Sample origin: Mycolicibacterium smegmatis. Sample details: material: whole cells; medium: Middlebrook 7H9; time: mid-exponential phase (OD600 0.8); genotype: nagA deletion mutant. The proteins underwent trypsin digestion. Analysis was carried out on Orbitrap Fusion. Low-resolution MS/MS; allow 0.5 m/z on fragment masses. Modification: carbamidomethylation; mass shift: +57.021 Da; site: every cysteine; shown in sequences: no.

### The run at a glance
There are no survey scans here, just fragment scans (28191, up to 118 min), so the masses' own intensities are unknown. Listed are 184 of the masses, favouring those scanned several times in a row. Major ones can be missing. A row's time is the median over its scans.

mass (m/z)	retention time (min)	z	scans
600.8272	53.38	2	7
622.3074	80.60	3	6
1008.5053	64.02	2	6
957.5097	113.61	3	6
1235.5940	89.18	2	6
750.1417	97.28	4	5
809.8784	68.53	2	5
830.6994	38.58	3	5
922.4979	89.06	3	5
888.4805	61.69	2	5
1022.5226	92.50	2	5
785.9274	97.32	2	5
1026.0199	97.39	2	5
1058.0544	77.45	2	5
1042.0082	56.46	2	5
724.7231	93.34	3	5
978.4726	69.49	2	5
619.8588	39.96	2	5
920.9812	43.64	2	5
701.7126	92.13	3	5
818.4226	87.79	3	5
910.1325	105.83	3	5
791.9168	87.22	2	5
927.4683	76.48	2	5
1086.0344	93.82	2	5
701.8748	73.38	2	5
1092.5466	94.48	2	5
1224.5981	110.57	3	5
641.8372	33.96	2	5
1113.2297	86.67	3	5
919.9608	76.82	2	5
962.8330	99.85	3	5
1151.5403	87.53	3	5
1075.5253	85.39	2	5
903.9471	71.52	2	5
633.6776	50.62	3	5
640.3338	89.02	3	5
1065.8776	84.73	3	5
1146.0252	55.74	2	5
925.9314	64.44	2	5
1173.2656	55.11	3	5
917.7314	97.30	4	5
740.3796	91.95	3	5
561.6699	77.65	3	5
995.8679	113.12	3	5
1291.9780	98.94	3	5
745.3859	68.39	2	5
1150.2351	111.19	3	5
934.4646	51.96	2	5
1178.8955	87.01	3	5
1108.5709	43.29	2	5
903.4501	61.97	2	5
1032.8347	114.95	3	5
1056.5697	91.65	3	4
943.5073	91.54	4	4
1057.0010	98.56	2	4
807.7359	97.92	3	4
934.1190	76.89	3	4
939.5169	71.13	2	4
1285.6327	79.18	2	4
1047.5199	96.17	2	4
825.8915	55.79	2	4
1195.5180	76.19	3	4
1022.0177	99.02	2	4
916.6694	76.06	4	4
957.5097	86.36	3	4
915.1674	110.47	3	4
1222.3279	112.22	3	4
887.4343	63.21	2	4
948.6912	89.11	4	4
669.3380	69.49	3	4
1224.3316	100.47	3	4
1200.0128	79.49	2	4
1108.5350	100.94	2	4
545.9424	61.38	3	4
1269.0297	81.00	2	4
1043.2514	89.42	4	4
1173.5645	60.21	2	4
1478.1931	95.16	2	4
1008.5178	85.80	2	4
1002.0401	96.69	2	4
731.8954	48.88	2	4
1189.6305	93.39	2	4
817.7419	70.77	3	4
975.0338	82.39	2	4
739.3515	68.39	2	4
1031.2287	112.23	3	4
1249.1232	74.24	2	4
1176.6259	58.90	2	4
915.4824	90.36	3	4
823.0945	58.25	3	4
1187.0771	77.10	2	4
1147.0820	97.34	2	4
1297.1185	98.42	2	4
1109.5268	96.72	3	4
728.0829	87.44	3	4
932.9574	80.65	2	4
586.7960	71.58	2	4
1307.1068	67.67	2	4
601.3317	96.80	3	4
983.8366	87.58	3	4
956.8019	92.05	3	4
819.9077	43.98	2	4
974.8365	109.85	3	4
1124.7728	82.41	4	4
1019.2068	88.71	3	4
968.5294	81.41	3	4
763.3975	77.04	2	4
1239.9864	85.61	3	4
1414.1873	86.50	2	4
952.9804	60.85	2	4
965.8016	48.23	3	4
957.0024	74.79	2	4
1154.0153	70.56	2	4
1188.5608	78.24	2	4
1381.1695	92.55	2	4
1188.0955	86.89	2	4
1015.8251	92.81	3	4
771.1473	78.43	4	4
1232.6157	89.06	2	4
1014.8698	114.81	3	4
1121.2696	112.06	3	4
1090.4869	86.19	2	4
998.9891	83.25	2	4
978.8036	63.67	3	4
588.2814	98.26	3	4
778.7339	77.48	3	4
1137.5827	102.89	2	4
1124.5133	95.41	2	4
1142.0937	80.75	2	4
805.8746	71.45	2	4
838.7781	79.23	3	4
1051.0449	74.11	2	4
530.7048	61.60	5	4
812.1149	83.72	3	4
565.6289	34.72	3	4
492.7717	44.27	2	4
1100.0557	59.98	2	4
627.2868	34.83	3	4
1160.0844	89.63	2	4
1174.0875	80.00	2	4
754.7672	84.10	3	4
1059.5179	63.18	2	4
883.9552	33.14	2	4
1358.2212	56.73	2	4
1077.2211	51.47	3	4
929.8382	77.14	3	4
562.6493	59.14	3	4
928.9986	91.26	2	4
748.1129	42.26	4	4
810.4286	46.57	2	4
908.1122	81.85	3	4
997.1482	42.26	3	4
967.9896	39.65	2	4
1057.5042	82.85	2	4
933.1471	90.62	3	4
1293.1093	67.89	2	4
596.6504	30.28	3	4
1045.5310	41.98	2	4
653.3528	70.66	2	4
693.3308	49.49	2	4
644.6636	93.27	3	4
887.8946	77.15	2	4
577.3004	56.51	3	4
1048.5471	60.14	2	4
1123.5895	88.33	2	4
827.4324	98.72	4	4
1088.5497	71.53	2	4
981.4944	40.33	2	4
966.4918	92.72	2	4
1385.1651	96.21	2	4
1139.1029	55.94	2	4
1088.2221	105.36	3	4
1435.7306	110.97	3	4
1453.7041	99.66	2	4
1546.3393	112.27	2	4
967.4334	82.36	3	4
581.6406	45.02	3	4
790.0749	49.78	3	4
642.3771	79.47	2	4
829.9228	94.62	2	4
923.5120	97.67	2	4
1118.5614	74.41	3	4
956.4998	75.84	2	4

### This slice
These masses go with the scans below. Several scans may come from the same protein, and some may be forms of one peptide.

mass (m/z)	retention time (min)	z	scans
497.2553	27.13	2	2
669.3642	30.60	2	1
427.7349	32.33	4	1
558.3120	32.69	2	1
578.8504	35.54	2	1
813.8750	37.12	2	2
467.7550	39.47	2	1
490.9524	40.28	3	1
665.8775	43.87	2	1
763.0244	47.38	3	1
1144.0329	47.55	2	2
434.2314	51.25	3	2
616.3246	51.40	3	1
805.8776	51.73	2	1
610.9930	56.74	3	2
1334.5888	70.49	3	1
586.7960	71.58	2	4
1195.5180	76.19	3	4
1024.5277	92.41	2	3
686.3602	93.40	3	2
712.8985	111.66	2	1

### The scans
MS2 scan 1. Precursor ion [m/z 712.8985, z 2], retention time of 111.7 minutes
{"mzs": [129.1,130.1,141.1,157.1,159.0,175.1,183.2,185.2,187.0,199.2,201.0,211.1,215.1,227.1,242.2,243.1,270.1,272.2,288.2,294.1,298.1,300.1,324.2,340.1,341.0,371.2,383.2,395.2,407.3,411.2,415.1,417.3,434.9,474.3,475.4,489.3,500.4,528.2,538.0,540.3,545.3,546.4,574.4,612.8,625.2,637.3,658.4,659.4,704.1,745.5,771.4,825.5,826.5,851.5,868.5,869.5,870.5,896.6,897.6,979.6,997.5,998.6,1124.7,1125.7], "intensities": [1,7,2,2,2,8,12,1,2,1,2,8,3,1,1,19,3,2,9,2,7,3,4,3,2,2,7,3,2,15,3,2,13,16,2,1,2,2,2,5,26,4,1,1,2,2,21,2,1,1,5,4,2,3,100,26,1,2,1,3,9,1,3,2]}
Identified fragments: y1 (175.1) | y2 (288.2) | y3 (417.3) | y4 (474.3) | y5 (545.3) | y6 (658.4) | y7 (771.4) | y8 (868.5) | y8++ (434.9) | y9 (997.5) | y2-H2O (270.1) | y8-NH3 (851.5) | y9-H2O (979.6) | b2-NH3 (298.1) | b3-NH3 (411.2) | b4-NH3 (540.3) | b5-NH3 (637.3) | y4 13C (475.4) | y5 13C (546.4) | y6 13C (659.4) | y8 13C (869.5) | y9 13C (998.6)
Top hit: QWLEPLLAGEIR, probability 99%
Source protein: Acyl-CoA dehydrogenase (MSMEG_0102, A0QNN0)

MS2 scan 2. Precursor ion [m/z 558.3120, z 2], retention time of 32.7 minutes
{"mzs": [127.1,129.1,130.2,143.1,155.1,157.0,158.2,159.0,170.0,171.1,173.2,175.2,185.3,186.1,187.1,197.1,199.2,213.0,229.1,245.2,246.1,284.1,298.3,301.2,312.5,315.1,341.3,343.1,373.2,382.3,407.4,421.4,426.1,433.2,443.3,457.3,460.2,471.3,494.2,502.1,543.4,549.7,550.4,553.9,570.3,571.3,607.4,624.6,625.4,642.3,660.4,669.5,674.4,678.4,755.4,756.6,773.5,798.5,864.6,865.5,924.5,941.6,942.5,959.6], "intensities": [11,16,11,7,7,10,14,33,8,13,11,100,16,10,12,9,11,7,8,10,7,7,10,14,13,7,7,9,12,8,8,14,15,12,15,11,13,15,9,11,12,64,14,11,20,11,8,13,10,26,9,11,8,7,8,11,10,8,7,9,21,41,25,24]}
Identified fragments: y1 (175.2) | y6 (660.4) | y7 (773.5) | y9 (959.6) | b5 (543.4) | b6 (642.3) | b9 (941.6) | y1-NH3 (158.2) | y4-NH3 (457.3) | b2-NH3 (197.1) | b9-NH3 (924.5) | a1 (129.1) | a3 (315.1) | a8 (798.5) | b9++ or y9-H2O++ (471.3) | precursor-H2O++ (549.7) | b9 13C (942.5)
Top hit: RGELSVLADR, probability 99%
Source protein: Lysine--tRNA ligase (lysS, A0R577)

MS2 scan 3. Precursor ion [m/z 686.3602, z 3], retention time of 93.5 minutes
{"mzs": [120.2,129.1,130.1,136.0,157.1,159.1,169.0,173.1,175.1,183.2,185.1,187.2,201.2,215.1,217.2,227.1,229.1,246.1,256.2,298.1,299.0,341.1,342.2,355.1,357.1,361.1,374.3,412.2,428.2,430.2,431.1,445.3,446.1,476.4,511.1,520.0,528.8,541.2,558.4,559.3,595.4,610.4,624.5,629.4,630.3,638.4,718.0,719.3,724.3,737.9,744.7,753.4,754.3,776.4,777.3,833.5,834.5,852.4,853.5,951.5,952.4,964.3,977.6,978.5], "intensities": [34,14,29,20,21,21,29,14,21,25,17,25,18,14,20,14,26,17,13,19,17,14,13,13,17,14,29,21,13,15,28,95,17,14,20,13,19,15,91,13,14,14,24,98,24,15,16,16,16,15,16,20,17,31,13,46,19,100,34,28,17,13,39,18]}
Identified fragments: y1 (175.1) | y2 (246.1) | y3 (374.3) | y4 (445.3) | y5 (558.4) | y6 (629.4) | y7 (776.4) | y8 (833.5) | y10 (977.6) | b8 (852.4) | b9 (951.5) | y1-H2O (157.1) | y2-NH3 (229.1) | y4-NH3 (428.2) | a2 (169.0) | b10++ or y5-NH3 (541.2) | imm(F) (120.2) | y4 13C (446.1) | y5 13C (559.3) | y6 13C (630.3) | y7 13C (777.3) | b8 13C (853.5) | b9 13C (952.4) | y10 13C (978.5)
Top hit: VPAENLLDVEGSGFAIAQAR, probability 99%
Source protein: Acyl-CoA dehydrogenase (MSMEG_0102, A0QNN0)

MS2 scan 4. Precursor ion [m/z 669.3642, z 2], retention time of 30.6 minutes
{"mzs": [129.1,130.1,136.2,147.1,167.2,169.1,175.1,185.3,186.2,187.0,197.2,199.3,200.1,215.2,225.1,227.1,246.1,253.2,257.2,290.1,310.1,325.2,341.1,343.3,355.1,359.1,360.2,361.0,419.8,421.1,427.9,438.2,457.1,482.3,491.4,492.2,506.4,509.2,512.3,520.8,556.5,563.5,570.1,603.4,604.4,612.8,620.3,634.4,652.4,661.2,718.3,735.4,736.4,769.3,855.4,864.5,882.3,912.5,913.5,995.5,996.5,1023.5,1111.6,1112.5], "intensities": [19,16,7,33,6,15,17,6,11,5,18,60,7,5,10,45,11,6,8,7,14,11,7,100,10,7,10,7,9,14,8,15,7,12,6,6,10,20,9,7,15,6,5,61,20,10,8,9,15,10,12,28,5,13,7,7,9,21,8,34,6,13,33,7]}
Identified fragments: y1 (147.1) | y2 (246.1) | y3 (343.3) | y4 (506.4) | y5 (603.4) | y7 (855.4) | y8 (912.5) | y9++ (520.8) | y10 (1111.6) | y10++ (556.5) | y11++ (612.8) | b2 (227.1) | b6 (620.3) | b7 (735.4) | b9 (995.5) | y1-H2O (129.1) | y3-H2O (325.2) | y9-NH3 (1023.5) | a2 (199.3) | y6 or b7-NH3 (718.3) | imm(Y) (136.2) | y5 13C (604.4) | b7 13C (736.4) | y8 13C (913.5) | b9 13C (996.5) | y10 13C (1112.5)
Top hit: LLAQGHDPYPVK, probability 99%
Source protein: Lysine--tRNA ligase (lysS, A0R577)

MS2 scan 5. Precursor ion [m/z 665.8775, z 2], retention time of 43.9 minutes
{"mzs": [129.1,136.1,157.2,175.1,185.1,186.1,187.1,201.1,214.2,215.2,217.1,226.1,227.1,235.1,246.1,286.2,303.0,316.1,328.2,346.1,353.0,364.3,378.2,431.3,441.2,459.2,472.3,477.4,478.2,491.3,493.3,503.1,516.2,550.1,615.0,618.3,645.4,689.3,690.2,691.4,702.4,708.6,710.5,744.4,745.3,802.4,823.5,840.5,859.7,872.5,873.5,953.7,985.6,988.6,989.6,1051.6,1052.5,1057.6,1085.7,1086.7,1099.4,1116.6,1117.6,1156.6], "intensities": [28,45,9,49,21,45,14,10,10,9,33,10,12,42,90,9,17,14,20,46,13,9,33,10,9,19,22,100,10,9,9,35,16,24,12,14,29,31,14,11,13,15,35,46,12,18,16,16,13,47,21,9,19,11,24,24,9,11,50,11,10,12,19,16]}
Identified fragments: y1 (175.1) | y2 (246.1) | y4 (472.3) | y6++ (364.3) | y7 (840.5) | y8 (953.7) | y8++ (477.4) | b3 (378.2) | b4 (491.3) | b9 (1085.7) | b10 (1156.6) | y1-H2O (157.2) | y7-NH3 (823.5) | y9-NH3 (1051.6) | a2 (235.1) | y9-NH3 13C (1052.5) | b9 13C (1086.7)
Top hit: YVDLIVRPEAR, probability 99%
Source protein: Lysine--tRNA ligase (lysS, A0R577)

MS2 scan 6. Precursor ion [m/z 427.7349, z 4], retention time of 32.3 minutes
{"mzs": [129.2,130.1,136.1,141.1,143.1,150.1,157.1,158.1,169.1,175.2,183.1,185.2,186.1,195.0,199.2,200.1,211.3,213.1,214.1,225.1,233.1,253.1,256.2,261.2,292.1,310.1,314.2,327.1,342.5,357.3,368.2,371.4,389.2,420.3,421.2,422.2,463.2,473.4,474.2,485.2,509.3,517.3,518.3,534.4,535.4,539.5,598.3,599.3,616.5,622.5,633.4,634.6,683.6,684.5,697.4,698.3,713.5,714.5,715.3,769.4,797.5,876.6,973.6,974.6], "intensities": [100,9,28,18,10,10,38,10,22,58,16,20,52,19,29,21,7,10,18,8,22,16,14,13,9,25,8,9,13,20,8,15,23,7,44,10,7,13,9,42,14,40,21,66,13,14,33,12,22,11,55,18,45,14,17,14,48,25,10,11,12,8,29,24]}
Compared with scan 4, the neutral mass is about 370.20 Da heavier. Shifted by that mass: that scan's y1 to 517.3 (y4 here), y2 to 616.5 (y5 here), y3 to 713.5 (y6 here), y4 to 876.6 (y7 here), y5 to 973.6 (y8 here).
Identified fragments: y1 (175.2) | y3 (389.2) | y4 (517.3) | y5 (616.5) | y6 (713.5) | y6++ (357.3) | y7 (876.6) | y8 (973.6) | b7++ (368.2) | y1-H2O (157.1) | a2 (199.2) | imm(Y) (136.1) | y6 13C (714.5)
Top hit: LLAQGHDPYPVKVDR, probability 99%
Source protein: Lysine--tRNA ligase (lysS, A0R577)

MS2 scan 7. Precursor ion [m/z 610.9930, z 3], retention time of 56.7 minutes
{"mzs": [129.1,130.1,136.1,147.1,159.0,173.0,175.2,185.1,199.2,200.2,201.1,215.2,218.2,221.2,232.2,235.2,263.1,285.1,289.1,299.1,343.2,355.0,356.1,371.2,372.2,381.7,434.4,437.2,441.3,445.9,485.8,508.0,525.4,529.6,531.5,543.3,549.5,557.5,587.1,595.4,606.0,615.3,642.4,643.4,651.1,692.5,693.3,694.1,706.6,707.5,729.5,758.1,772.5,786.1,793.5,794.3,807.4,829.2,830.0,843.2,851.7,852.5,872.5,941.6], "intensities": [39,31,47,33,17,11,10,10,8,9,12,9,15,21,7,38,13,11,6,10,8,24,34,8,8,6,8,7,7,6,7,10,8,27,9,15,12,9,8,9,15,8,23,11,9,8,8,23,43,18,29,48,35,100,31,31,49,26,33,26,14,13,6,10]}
Identified fragments: y1 (147.1) | y2 (218.2) | y3 (289.1) | y7++ (445.9) | y10++ (595.4) | b3 (343.2) | b5 (543.3) | b9 (941.6) | b10++ (549.5) | b12++ (706.6) | b14++ (807.4) | b15++ (843.2) | y2-H2O (200.2) | y2-NH3 (201.1) | y7-H2O (872.5) | b5-H2O (525.4) | a1 or y1-H2O (129.1) | b6 or b11++ (642.4) | imm(W) (159.0)
Top hit: RGELSVLADRWQMAAK, probability 99%
Source protein: Lysine--tRNA ligase (lysS, A0R577)

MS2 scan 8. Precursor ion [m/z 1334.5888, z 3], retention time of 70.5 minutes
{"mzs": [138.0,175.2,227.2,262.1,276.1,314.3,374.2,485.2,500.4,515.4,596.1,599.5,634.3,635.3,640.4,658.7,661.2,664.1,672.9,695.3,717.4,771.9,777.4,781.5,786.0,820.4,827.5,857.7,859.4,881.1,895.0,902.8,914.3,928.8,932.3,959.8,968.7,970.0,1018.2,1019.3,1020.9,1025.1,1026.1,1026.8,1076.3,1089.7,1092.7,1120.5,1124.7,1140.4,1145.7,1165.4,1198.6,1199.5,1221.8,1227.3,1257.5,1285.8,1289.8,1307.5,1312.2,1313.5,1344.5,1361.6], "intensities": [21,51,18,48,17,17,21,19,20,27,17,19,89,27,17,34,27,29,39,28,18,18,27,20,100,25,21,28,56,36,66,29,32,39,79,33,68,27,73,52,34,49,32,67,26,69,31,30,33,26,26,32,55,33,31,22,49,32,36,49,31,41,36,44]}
Identified fragments: y1 (175.2) | y2 (276.1) | y6 (634.3) | y11 (1198.6) | y12 (1361.6) | b2 (262.1) | b5 (661.2) | b8 (932.3) | b10 (1120.5) | b11 (1257.5) | b12 (1344.5) | b12++ (672.9) | b14++ (786.0) | b15++ (859.4) | b16++ (895.0) | b17++ (968.7) | b18++ (1025.1) | b19++ (1089.7) | b20++ (1140.4) | b21++ (1221.8) | b22++ (1285.8) | b22+++ (857.7) | y6 13C (635.3) | y11 13C (1199.5)
Top hit: NFRNEGVDSTHSPEFAM[+15.9949]LETYQAYGDYNDSATVTR, probability 99%
Source protein: Lysine--tRNA ligase (lysS, A0R577)

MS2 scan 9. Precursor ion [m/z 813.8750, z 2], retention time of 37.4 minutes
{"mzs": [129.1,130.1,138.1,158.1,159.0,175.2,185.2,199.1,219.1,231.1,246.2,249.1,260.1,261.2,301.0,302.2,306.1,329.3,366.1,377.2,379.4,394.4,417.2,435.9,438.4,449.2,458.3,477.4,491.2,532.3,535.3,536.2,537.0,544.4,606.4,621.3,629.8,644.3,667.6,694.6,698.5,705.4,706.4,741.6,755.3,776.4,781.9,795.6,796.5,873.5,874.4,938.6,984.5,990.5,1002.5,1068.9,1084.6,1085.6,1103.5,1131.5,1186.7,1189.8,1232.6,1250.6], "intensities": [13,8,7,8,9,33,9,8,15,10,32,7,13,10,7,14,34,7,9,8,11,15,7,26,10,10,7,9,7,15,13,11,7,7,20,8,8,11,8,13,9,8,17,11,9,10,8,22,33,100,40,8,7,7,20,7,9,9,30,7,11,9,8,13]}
Identified fragments: y1 (175.2) | y2 (246.2) | y5 (535.3) | y6 (606.4) | y7 (705.4) | y8 (776.4) | y9 (873.5) | y10 (1002.5) | y11 (1103.5) | y12 (1250.6) | b3 (306.1) | b4 (377.2) | y1-NH3 (158.1) | y10-H2O (984.5) | y12-H2O (1232.6) | y9 13C (874.4)
Top hit: SAFAM[+15.9949]TEPAVASSDAR, probability 99%
Source protein: Acyl-CoA dehydrogenase (MSMEG_0102, A0QNN0)

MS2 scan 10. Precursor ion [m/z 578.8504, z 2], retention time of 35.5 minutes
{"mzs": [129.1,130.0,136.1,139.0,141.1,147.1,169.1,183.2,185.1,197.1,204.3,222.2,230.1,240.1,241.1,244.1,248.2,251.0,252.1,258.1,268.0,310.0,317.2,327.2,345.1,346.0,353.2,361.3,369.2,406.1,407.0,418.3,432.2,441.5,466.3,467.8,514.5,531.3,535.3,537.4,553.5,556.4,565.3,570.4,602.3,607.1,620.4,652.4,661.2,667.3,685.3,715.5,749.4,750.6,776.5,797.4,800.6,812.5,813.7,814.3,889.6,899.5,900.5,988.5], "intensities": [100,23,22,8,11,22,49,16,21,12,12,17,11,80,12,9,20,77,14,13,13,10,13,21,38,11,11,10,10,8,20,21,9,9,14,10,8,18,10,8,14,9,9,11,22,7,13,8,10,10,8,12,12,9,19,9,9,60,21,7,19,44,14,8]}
Identified fragments: y1 (147.1) | y2 (248.2) | y4 (418.3) | y5 (531.3) | y6 (602.3) | y7 (715.5) | y8 (812.5) | y8++ (407.0) | y9 (899.5) | y10++ (514.5) | b2 (258.1) | b3 (345.1) | y1-H2O (129.1) | b2-H2O (240.1) | b3-H2O (327.2) | a3 (317.2) | a2 or y2-H2O (230.1) | y8 13C (813.7) | y9 13C (900.5)
Top hit: EKSPLALAVTK, probability 99%
Source protein: Acyl-CoA dehydrogenase (MSMEG_0102, A0QNN0)

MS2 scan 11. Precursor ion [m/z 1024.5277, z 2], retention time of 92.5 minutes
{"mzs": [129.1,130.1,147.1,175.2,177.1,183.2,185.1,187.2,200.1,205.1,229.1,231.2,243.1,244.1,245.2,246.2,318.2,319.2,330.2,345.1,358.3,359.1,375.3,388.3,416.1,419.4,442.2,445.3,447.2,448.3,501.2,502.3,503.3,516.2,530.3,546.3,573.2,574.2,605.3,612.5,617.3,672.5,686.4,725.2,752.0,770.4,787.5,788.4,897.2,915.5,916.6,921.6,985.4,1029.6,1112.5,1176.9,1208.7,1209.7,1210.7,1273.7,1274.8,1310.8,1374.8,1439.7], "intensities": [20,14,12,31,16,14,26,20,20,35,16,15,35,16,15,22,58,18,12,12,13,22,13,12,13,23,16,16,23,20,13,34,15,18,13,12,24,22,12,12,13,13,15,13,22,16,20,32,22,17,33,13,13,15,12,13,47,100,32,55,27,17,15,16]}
Identified fragments: y1 (175.2) | y2 (246.2) | y4 (388.3) | y5 (445.3) | y6 (502.3) | y7 (573.2) | y8 (686.4) | y9 (787.5) | y10 (915.5) | y15++ (752.0) | b2 (205.1) | b3 (318.2) | b4 (447.2) | b5 (546.3) | y2-NH3 (229.1) | y9-NH3 (770.4) | b2-H2O (187.2) | a2 (177.1) | y6 13C (503.3)
Top hit: GFLEVETPM[+15.9949]LQTLAGGAAAR, probability 99%
Source protein: Lysine--tRNA ligase (lysS, A0R577)

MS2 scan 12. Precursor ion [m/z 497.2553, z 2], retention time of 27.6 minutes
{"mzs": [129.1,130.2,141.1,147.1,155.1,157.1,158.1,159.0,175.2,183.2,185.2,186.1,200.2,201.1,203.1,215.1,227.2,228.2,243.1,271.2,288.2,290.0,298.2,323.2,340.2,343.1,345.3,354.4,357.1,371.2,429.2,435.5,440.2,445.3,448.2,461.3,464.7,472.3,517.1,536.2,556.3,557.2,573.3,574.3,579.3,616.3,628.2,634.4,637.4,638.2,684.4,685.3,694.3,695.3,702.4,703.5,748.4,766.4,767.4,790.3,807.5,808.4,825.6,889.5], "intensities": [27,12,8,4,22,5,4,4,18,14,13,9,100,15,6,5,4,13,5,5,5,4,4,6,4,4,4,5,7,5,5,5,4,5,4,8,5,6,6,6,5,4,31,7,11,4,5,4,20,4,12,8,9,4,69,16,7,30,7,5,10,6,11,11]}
Identified fragments: y1 (175.2) | y2 (288.2) | y4 (536.2) | y5 (637.4) | y6 (766.4) | b2 (228.2) | b3 (357.1) | y1-H2O (157.1) | y2-NH3 (271.2) | y6-H2O (748.4) | b3-NH3 (340.2) | a2 (200.2) | y5 13C (638.2) | y6 13C (767.4)
Top hit: NIETTM[+15.9949]LR, probability 99%
Source protein: Acyl-CoA dehydrogenase (MSMEG_0102, A0QNN0)

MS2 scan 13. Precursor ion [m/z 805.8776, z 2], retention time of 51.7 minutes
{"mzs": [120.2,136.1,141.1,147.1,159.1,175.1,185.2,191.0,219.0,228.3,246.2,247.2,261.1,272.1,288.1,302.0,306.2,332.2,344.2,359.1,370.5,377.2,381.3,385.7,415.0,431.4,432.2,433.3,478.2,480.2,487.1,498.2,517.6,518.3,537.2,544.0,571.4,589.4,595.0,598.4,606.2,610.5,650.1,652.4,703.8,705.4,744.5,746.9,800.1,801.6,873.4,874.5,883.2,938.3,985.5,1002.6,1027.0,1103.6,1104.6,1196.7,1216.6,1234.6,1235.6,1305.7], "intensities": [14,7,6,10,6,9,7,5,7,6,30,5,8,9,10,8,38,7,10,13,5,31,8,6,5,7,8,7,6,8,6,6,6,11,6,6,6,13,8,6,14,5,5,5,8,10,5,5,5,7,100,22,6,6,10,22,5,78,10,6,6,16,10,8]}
Relative to scan 9, this peptide measures about 15.99 Da lighter. Shared peaks include scan 9's b4, y1, y2, y6, y7, y9, y10 and y11. Shifted by that mass: scan 9's y12 to 1234.6.
Identified fragments: y1 (175.1) | y2 (246.2) | y6 (606.2) | y7 (705.4) | y9 (873.4) | y10 (1002.6) | y11 (1103.6) | y12 (1234.6) | y13 (1305.7) | b2 (159.1) | b3 (306.2) | b4 (377.2) | y3-NH3 (344.2) | y5-NH3 (518.3) | y10-NH3 (985.5) | y12-H2O (1216.6) | b2-H2O (141.1) | b3-H2O (288.1) | b4-H2O (359.1) | a5 (480.2) | imm(F) (120.2) | y9 13C (874.5) | y11 13C (1104.6) | y12 13C (1235.6)
Top hit: SAFAMTEPAVASSDAR, probability 99%
Source protein: Acyl-CoA dehydrogenase (MSMEG_0102, A0QNN0)

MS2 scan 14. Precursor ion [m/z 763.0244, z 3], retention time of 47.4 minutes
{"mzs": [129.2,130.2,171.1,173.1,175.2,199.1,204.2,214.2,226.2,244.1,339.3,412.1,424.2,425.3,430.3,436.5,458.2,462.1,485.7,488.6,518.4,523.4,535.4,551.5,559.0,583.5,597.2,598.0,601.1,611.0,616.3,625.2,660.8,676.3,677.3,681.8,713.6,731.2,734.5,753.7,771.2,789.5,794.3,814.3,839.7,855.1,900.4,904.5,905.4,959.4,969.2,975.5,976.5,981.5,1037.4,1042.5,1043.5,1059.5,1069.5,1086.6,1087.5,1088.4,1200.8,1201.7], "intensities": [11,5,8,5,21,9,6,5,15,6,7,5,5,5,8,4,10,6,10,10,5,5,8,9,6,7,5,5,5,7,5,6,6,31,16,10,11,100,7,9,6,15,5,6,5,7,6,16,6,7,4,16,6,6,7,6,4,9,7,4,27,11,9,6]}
Identified fragments: y1 (175.2) | y5 (676.3) | y6 (789.5) | y7 (904.5) | y8 (975.5) | y8++ (488.6) | y10 (1200.8) | b2 (199.1) | b7 (771.2) | b9 (959.4) | b10 (1087.5) | b16++ (855.1) | y9-NH3 (1086.6) | b5-H2O (523.4) | b10-H2O (1069.5) | a2 (171.1) | a10 (1059.5) | y5 13C (677.3) | y7 13C (905.4) | y8 13C (976.5) | b10 13C (1088.4) | y10 13C (1201.7)
Top hit: TPADRDDTSQPQADIPEQFR, probability 99%
Source protein: Lysine--tRNA ligase (lysS, A0R577)

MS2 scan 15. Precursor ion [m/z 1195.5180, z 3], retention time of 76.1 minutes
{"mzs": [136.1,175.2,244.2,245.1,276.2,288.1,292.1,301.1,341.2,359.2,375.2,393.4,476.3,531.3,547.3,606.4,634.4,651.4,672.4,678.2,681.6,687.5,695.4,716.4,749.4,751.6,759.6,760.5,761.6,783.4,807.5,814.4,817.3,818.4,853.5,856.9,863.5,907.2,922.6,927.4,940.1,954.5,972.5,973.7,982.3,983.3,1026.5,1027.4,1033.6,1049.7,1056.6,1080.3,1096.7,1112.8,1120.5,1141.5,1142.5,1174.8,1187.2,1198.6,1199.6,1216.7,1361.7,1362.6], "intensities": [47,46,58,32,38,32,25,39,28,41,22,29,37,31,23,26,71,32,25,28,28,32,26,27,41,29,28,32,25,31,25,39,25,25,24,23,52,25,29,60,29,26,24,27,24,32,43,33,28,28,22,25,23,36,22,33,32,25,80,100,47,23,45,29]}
Relative to scan 8, this peptide measures about 417.21 Da lighter. The peaks in common include scan 8's y1, y2, y6, y11 and y12. Moved by the same mass: scan 8's b5 to 244.2 (b2 here), b12 to 927.4 (b9 here).
Identified fragments: y1 (175.2) | y2 (276.2) | y4 (476.3) | y5 (547.3) | y6 (634.4) | y7 (749.4) | y8 (863.5) | y9 (1026.5) | y10 (1141.5) | y11 (1198.6) | y12 (1361.7) | y12++ (681.6) | y21++ (1216.7) | b2 (244.2) | b3 (301.1) | b9 (927.4) | b20++ (1112.8) | b17-H2O++ (922.6) | y3 or y7++ (375.2) | imm(Y) (136.1) | y9 13C (1027.4) | y11 13C (1199.6) | y12 13C (1362.6)
Top hit: NEGVDSTHSPEFAM[+15.9949]LETYQAYGDYNDSATVTR, probability 99%
Source protein: Lysine--tRNA ligase (lysS, A0R577)

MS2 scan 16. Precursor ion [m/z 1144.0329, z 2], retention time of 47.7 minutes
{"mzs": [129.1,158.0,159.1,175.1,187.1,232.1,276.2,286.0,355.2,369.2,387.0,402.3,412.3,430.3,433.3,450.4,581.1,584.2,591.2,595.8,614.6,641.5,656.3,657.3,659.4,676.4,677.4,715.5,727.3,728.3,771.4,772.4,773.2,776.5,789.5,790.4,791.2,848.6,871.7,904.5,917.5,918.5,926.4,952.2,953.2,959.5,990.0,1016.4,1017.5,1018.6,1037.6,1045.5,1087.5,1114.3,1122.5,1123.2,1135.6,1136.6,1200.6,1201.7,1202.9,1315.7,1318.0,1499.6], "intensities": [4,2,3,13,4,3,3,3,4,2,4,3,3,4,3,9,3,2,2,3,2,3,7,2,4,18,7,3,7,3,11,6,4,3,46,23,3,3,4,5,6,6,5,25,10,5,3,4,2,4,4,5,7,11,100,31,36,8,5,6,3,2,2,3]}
The same neutral mass as scan 14, in a different charge state and at about the same time. Shared peaks include scan 14's b7, b9, b10, y1, y5, y6, y7 and y10.
Identified fragments: y1 (175.1) | y3 (450.4) | y5 (676.4) | y6 (789.5) | y7 (904.5) | y10 (1200.6) | y16++ (952.2) | b6 (656.3) | b7 (771.4) | b9 (959.5) | b10 (1087.5) | y1-NH3 (158.0) | y3-NH3 (433.3) | y5-NH3 (659.4) | b6 13C (657.3) | y5 13C (677.4) | y6 13C (790.4)
Top hit: TPADRDDTSQPQADIPEQFR, probability 99%
Source protein: Lysine--tRNA ligase (lysS, A0R577)

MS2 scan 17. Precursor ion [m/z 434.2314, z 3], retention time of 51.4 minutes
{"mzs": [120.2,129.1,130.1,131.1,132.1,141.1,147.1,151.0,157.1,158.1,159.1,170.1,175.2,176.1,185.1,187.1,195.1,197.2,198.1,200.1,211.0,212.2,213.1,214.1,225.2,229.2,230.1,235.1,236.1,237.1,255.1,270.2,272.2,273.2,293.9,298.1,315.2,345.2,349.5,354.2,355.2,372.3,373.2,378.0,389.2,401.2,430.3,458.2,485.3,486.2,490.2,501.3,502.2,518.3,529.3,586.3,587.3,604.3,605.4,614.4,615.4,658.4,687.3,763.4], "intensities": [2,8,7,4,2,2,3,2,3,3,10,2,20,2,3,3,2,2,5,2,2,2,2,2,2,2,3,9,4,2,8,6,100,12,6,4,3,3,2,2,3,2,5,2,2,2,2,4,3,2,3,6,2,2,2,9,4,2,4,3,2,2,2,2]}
Identified fragments: y1 (175.2) | y2 (272.2) | y4 (458.2) | y5 (529.3) | y6 (586.3) | y6++ (293.9) | y7 (687.3) | b2 (315.2) | b3 (501.3) | b4 (614.4) | y1-H2O (157.1) | y2-NH3 (255.1) | b2-NH3 (298.1) | imm(W) (159.1) | b3 13C (502.2) | y6 13C (587.3)
Top hit: KWWITGAADPR, probability 99%
Source protein: Acyl-CoA dehydrogenase (MSMEG_0102, A0QNN0)

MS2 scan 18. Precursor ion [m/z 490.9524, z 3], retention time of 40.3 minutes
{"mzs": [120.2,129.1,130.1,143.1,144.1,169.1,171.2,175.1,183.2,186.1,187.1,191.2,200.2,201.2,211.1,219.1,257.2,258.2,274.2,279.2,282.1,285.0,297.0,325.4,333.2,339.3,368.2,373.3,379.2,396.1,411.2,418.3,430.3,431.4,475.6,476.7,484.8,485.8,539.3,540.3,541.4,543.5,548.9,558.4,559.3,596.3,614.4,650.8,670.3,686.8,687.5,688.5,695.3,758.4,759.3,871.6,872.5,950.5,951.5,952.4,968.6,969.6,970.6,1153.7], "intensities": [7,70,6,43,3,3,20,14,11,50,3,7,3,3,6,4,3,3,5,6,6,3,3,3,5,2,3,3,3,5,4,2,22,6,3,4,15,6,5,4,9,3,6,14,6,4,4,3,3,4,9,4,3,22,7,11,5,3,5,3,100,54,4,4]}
Identified fragments: y1 (175.1) | y2 (274.2) | y3 (373.3) | y4 (430.3) | y5 (558.4) | y6 (687.5) | y7 (758.4) | y8 (871.6) | y9 (968.6) | y9++ (484.8) | y10++ (548.9) | y11 (1153.7) | y12++ (650.8) | b2 (171.2) | y2-NH3 (257.2) | y9-NH3 (951.5) | a2 (143.1) | y5-NH3 or b11-NH3++ (541.4) | imm(F) (120.2) | y4 13C (431.4) | y5 13C (559.3) | y6 13C (688.5) | y7 13C (759.3) | y8 13C (872.5) | y9-NH3 13C (952.4) | y9 13C (969.6)
Top hit: VAFGKPLAEQGVVR, probability 99%
Source protein: Acyl-CoA dehydrogenase (MSMEG_0102, A0QNN0)

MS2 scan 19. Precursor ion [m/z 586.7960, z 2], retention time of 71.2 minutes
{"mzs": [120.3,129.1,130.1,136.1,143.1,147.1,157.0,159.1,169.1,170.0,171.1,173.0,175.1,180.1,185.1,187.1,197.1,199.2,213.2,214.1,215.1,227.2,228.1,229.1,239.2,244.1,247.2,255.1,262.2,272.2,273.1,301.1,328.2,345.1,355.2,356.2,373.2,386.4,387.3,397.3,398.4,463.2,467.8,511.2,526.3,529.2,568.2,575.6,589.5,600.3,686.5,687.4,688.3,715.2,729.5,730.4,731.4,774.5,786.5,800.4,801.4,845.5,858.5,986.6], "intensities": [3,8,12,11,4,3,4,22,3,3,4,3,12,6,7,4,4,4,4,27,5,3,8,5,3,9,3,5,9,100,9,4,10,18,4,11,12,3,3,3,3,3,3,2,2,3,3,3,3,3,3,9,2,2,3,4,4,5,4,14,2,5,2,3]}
Against scan 17, the neutral mass is about 128.09 Da lighter. Recurring here: that scan's y1, y2, y5 and y7. Moved by the same mass: that scan's b3 to 373.2 (b2 here).
Identified fragments: y1 (175.1) | y2 (272.2) | y3 (387.3) | y5 (529.2) | y7 (687.4) | y8 (800.4) | y9 (986.6) | b2 (373.2) | b7 (786.5) | y2-NH3 (255.1) | y5-H2O (511.2) | b2-H2O (355.2) | b2-NH3 (356.2) | a2 (345.1) | y7 13C (688.3) | y8 13C (801.4)
Top hit: WWITGAADPR, probability 99%
Source protein: Acyl-CoA dehydrogenase (MSMEG_0102, A0QNN0)

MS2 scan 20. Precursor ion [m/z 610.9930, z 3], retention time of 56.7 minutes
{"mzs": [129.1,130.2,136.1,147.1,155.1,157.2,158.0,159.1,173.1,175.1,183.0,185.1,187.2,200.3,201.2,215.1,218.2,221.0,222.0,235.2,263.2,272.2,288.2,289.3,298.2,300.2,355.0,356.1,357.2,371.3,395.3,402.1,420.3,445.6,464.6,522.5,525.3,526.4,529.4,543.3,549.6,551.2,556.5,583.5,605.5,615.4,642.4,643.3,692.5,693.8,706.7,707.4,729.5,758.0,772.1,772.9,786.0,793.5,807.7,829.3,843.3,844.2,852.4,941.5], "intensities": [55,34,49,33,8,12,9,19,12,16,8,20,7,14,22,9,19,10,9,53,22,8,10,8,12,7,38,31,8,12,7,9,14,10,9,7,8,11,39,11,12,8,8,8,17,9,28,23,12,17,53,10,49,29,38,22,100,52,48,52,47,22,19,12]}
The same precursor as scan 7 and at about the same time. The peaks in common include that scan's b5, b9, b10++, b12++, b14++, b15++, y1 and y2.
Identified fragments: y1 (147.1) | y2 (218.2) | y4 (420.3) | b5 (543.3) | b9 (941.5) | b10++ (549.6) | b12++ (706.7) | b13++ (772.1) | b14++ (807.7) | b15++ (843.3) | y2-NH3 (201.2) | y4-H2O (402.1) | b5-H2O (525.3) | a1 or y1-H2O (129.1) | b5++ or y3-NH3 (272.2) | b6 or b11++ (642.4) | imm(W) (159.1)
Top hit: RGELSVLADRWQMAAK, probability 99%
Source protein: Lysine--tRNA ligase (lysS, A0R577)

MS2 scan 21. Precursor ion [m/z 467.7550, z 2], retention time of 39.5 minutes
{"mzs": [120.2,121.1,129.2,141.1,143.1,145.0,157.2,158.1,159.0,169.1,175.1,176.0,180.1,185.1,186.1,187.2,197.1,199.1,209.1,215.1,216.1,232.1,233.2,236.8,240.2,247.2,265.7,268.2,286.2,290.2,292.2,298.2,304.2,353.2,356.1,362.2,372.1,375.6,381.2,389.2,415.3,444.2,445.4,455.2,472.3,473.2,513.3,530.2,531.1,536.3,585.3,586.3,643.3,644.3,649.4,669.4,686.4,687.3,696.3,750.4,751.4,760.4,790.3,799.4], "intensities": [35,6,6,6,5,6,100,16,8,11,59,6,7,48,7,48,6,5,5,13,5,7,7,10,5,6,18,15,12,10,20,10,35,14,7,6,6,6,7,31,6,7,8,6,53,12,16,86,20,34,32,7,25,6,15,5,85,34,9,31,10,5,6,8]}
Identified fragments: y1 (175.1) | y2 (290.2) | y3 (389.2) | y4 (536.3) | y5 (649.4) | y6 (750.4) | b2 (185.1) | b3 (286.2) | b7 (760.4) | y3-NH3 (372.1) | b3-H2O (268.2) | a2 (157.2) | y6 13C (751.4)
Top hit: ALTLM[+15.9949]VDR, probability 99%
Source protein: Acyl-CoA dehydrogenase (MSMEG_0102, A0QNN0)

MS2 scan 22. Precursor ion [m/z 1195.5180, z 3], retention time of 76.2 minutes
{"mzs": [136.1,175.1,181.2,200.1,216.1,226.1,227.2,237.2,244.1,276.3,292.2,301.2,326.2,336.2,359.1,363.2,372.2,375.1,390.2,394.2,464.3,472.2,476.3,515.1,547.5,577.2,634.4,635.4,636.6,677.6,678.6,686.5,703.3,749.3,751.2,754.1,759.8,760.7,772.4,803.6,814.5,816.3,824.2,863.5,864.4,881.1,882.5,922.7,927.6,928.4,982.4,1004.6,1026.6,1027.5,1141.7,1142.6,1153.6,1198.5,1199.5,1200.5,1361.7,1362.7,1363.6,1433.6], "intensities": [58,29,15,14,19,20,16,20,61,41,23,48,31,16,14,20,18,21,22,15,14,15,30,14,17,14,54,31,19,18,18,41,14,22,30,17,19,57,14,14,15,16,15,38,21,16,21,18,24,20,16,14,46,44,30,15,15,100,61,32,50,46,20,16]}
The same precursor as scan 15 and at about the same time. Recurring here: scan 15's y4, y5, y6, y7, y8, y9, y10 and y11.
Identified fragments: y1 (175.1) | y2 (276.3) | y4 (476.3) | y5 (547.5) | y6 (634.4) | y7 (749.3) | y8 (863.5) | y9 (1026.6) | y10 (1141.7) | y11 (1198.5) | b2 (244.1) | b3 (301.2) | b5 (515.1) | b7 (703.3) | b9 (927.6) | b9++ (464.3) | b11 (1153.6) | b11++ (577.2) | b13++ (686.5) | b14++ (759.8) | b15++ (816.3) | b16++ (881.1) | b2-H2O (226.1) | b17-H2O++ (922.7) | a2 (216.1) | a4 (372.2) | y3 or y7++ (375.1) | y12 or b24++ (1361.7) | imm(Y) (136.1) | y8 13C (864.4) | y10 13C (1142.6) | y11 13C (1199.5)
Top hit: NEGVDSTHSPEFAM[+15.9949]LETYQAYGDYNDSATVTR, probability 99%
Source protein: Lysine--tRNA ligase (lysS, A0R577)

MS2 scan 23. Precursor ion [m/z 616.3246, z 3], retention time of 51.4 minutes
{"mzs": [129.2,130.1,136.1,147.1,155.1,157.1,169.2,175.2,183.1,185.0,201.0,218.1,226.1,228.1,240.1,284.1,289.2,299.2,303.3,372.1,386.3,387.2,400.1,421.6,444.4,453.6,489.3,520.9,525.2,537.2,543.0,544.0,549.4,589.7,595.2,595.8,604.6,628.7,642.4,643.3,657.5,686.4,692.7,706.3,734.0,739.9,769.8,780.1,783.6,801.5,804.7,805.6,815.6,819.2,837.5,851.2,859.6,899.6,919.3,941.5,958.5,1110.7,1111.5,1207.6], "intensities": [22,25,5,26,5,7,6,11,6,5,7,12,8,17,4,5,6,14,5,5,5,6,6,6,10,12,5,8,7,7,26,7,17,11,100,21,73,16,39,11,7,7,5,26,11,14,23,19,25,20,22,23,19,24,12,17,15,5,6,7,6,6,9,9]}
Compared with scan 7, this peptide measures about 15.99 Da heavier. Recurring here: that scan's b9, b10++, b12++, y1, y2 and y3. Moved by the same mass, divided by the ion's charge: scan 7's b14++ to 815.6, b15++ to 851.2.
Identified fragments: y1 (147.1) | y2 (218.1) | y3 (289.2) | b9 (941.5) | b10++ (549.4) | b12++ (706.3) | b13++ (780.1) | b14++ (815.6) | b15++ (851.2) | y1-NH3 (130.1) | y2-NH3 (201.0) | b5-H2O (525.2) | a1 or y1-H2O (129.2) | b6 or b11++ (642.4)
Top hit: RGELSVLADRWQM[+15.9949]AAK, probability 99%
Source protein: Lysine--tRNA ligase (lysS, A0R577)

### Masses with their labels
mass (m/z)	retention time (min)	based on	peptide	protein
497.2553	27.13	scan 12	NIETTM[+15.9949]LR	Acyl-CoA dehydrogenase (A0QNN0)
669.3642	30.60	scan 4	LLAQGHDPYPVK	lysS
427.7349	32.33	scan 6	LLAQGHDPYPVKVDR	lysS
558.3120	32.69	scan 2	RGELSVLADR	lysS
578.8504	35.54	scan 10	EKSPLALAVTK	Acyl-CoA dehydrogenase (A0QNN0)
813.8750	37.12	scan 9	SAFAM[+15.9949]TEPAVASSDAR	Acyl-CoA dehydrogenase (A0QNN0)
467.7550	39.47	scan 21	ALTLM[+15.9949]VDR	Acyl-CoA dehydrogenase (A0QNN0)
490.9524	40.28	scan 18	VAFGKPLAEQGVVR	Acyl-CoA dehydrogenase (A0QNN0)
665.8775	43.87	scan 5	YVDLIVRPEAR	lysS
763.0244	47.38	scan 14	TPADRDDTSQPQADIPEQFR	lysS
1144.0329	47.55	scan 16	TPADRDDTSQPQADIPEQFR	lysS
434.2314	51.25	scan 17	KWWITGAADPR	Acyl-CoA dehydrogenase (A0QNN0)
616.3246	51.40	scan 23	RGELSVLADRWQM[+15.9949]AAK	lysS
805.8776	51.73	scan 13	SAFAMTEPAVASSDAR	Acyl-CoA dehydrogenase (A0QNN0)
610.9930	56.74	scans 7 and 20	RGELSVLADRWQMAAK	lysS
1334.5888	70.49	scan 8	NFRNEGVDSTHSPEFAM[+15.9949]LETYQAYGDYNDSATVTR	lysS
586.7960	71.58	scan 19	WWITGAADPR	Acyl-CoA dehydrogenase (A0QNN0)
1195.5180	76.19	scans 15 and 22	NEGVDSTHSPEFAM[+15.9949]LETYQAYGDYNDSATVTR	lysS
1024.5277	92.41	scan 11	GFLEVETPM[+15.9949]LQTLAGGAAAR	lysS
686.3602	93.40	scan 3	VPAENLLDVEGSGFAIAQAR	Acyl-CoA dehydrogenase (A0QNN0)
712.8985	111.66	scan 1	QWLEPLLAGEIR	Acyl-CoA dehydrogenase (A0QNN0)

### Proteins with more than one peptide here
- Scans 1, 3, 9, 10, 12, 13, 17, 18, 19 and 21: 9 peptides of Acyl-CoA dehydrogenase (MSMEG_0102, A0QNN0). These scans cover residues 122-157, 168-178, 237-256, 275-282, 287-300 and 401-411 of its 411 residues.
- Scans 2, 4, 5, 6, 7, 8, 11, 14, 15, 16, 20, 22 and 23: 9 peptides of Lysine--tRNA ligase (lysS, A0R577). These scans cover residues 2-21, 30-44, 134-149, 171-181, 202-221 and 261-295 of its 507 residues.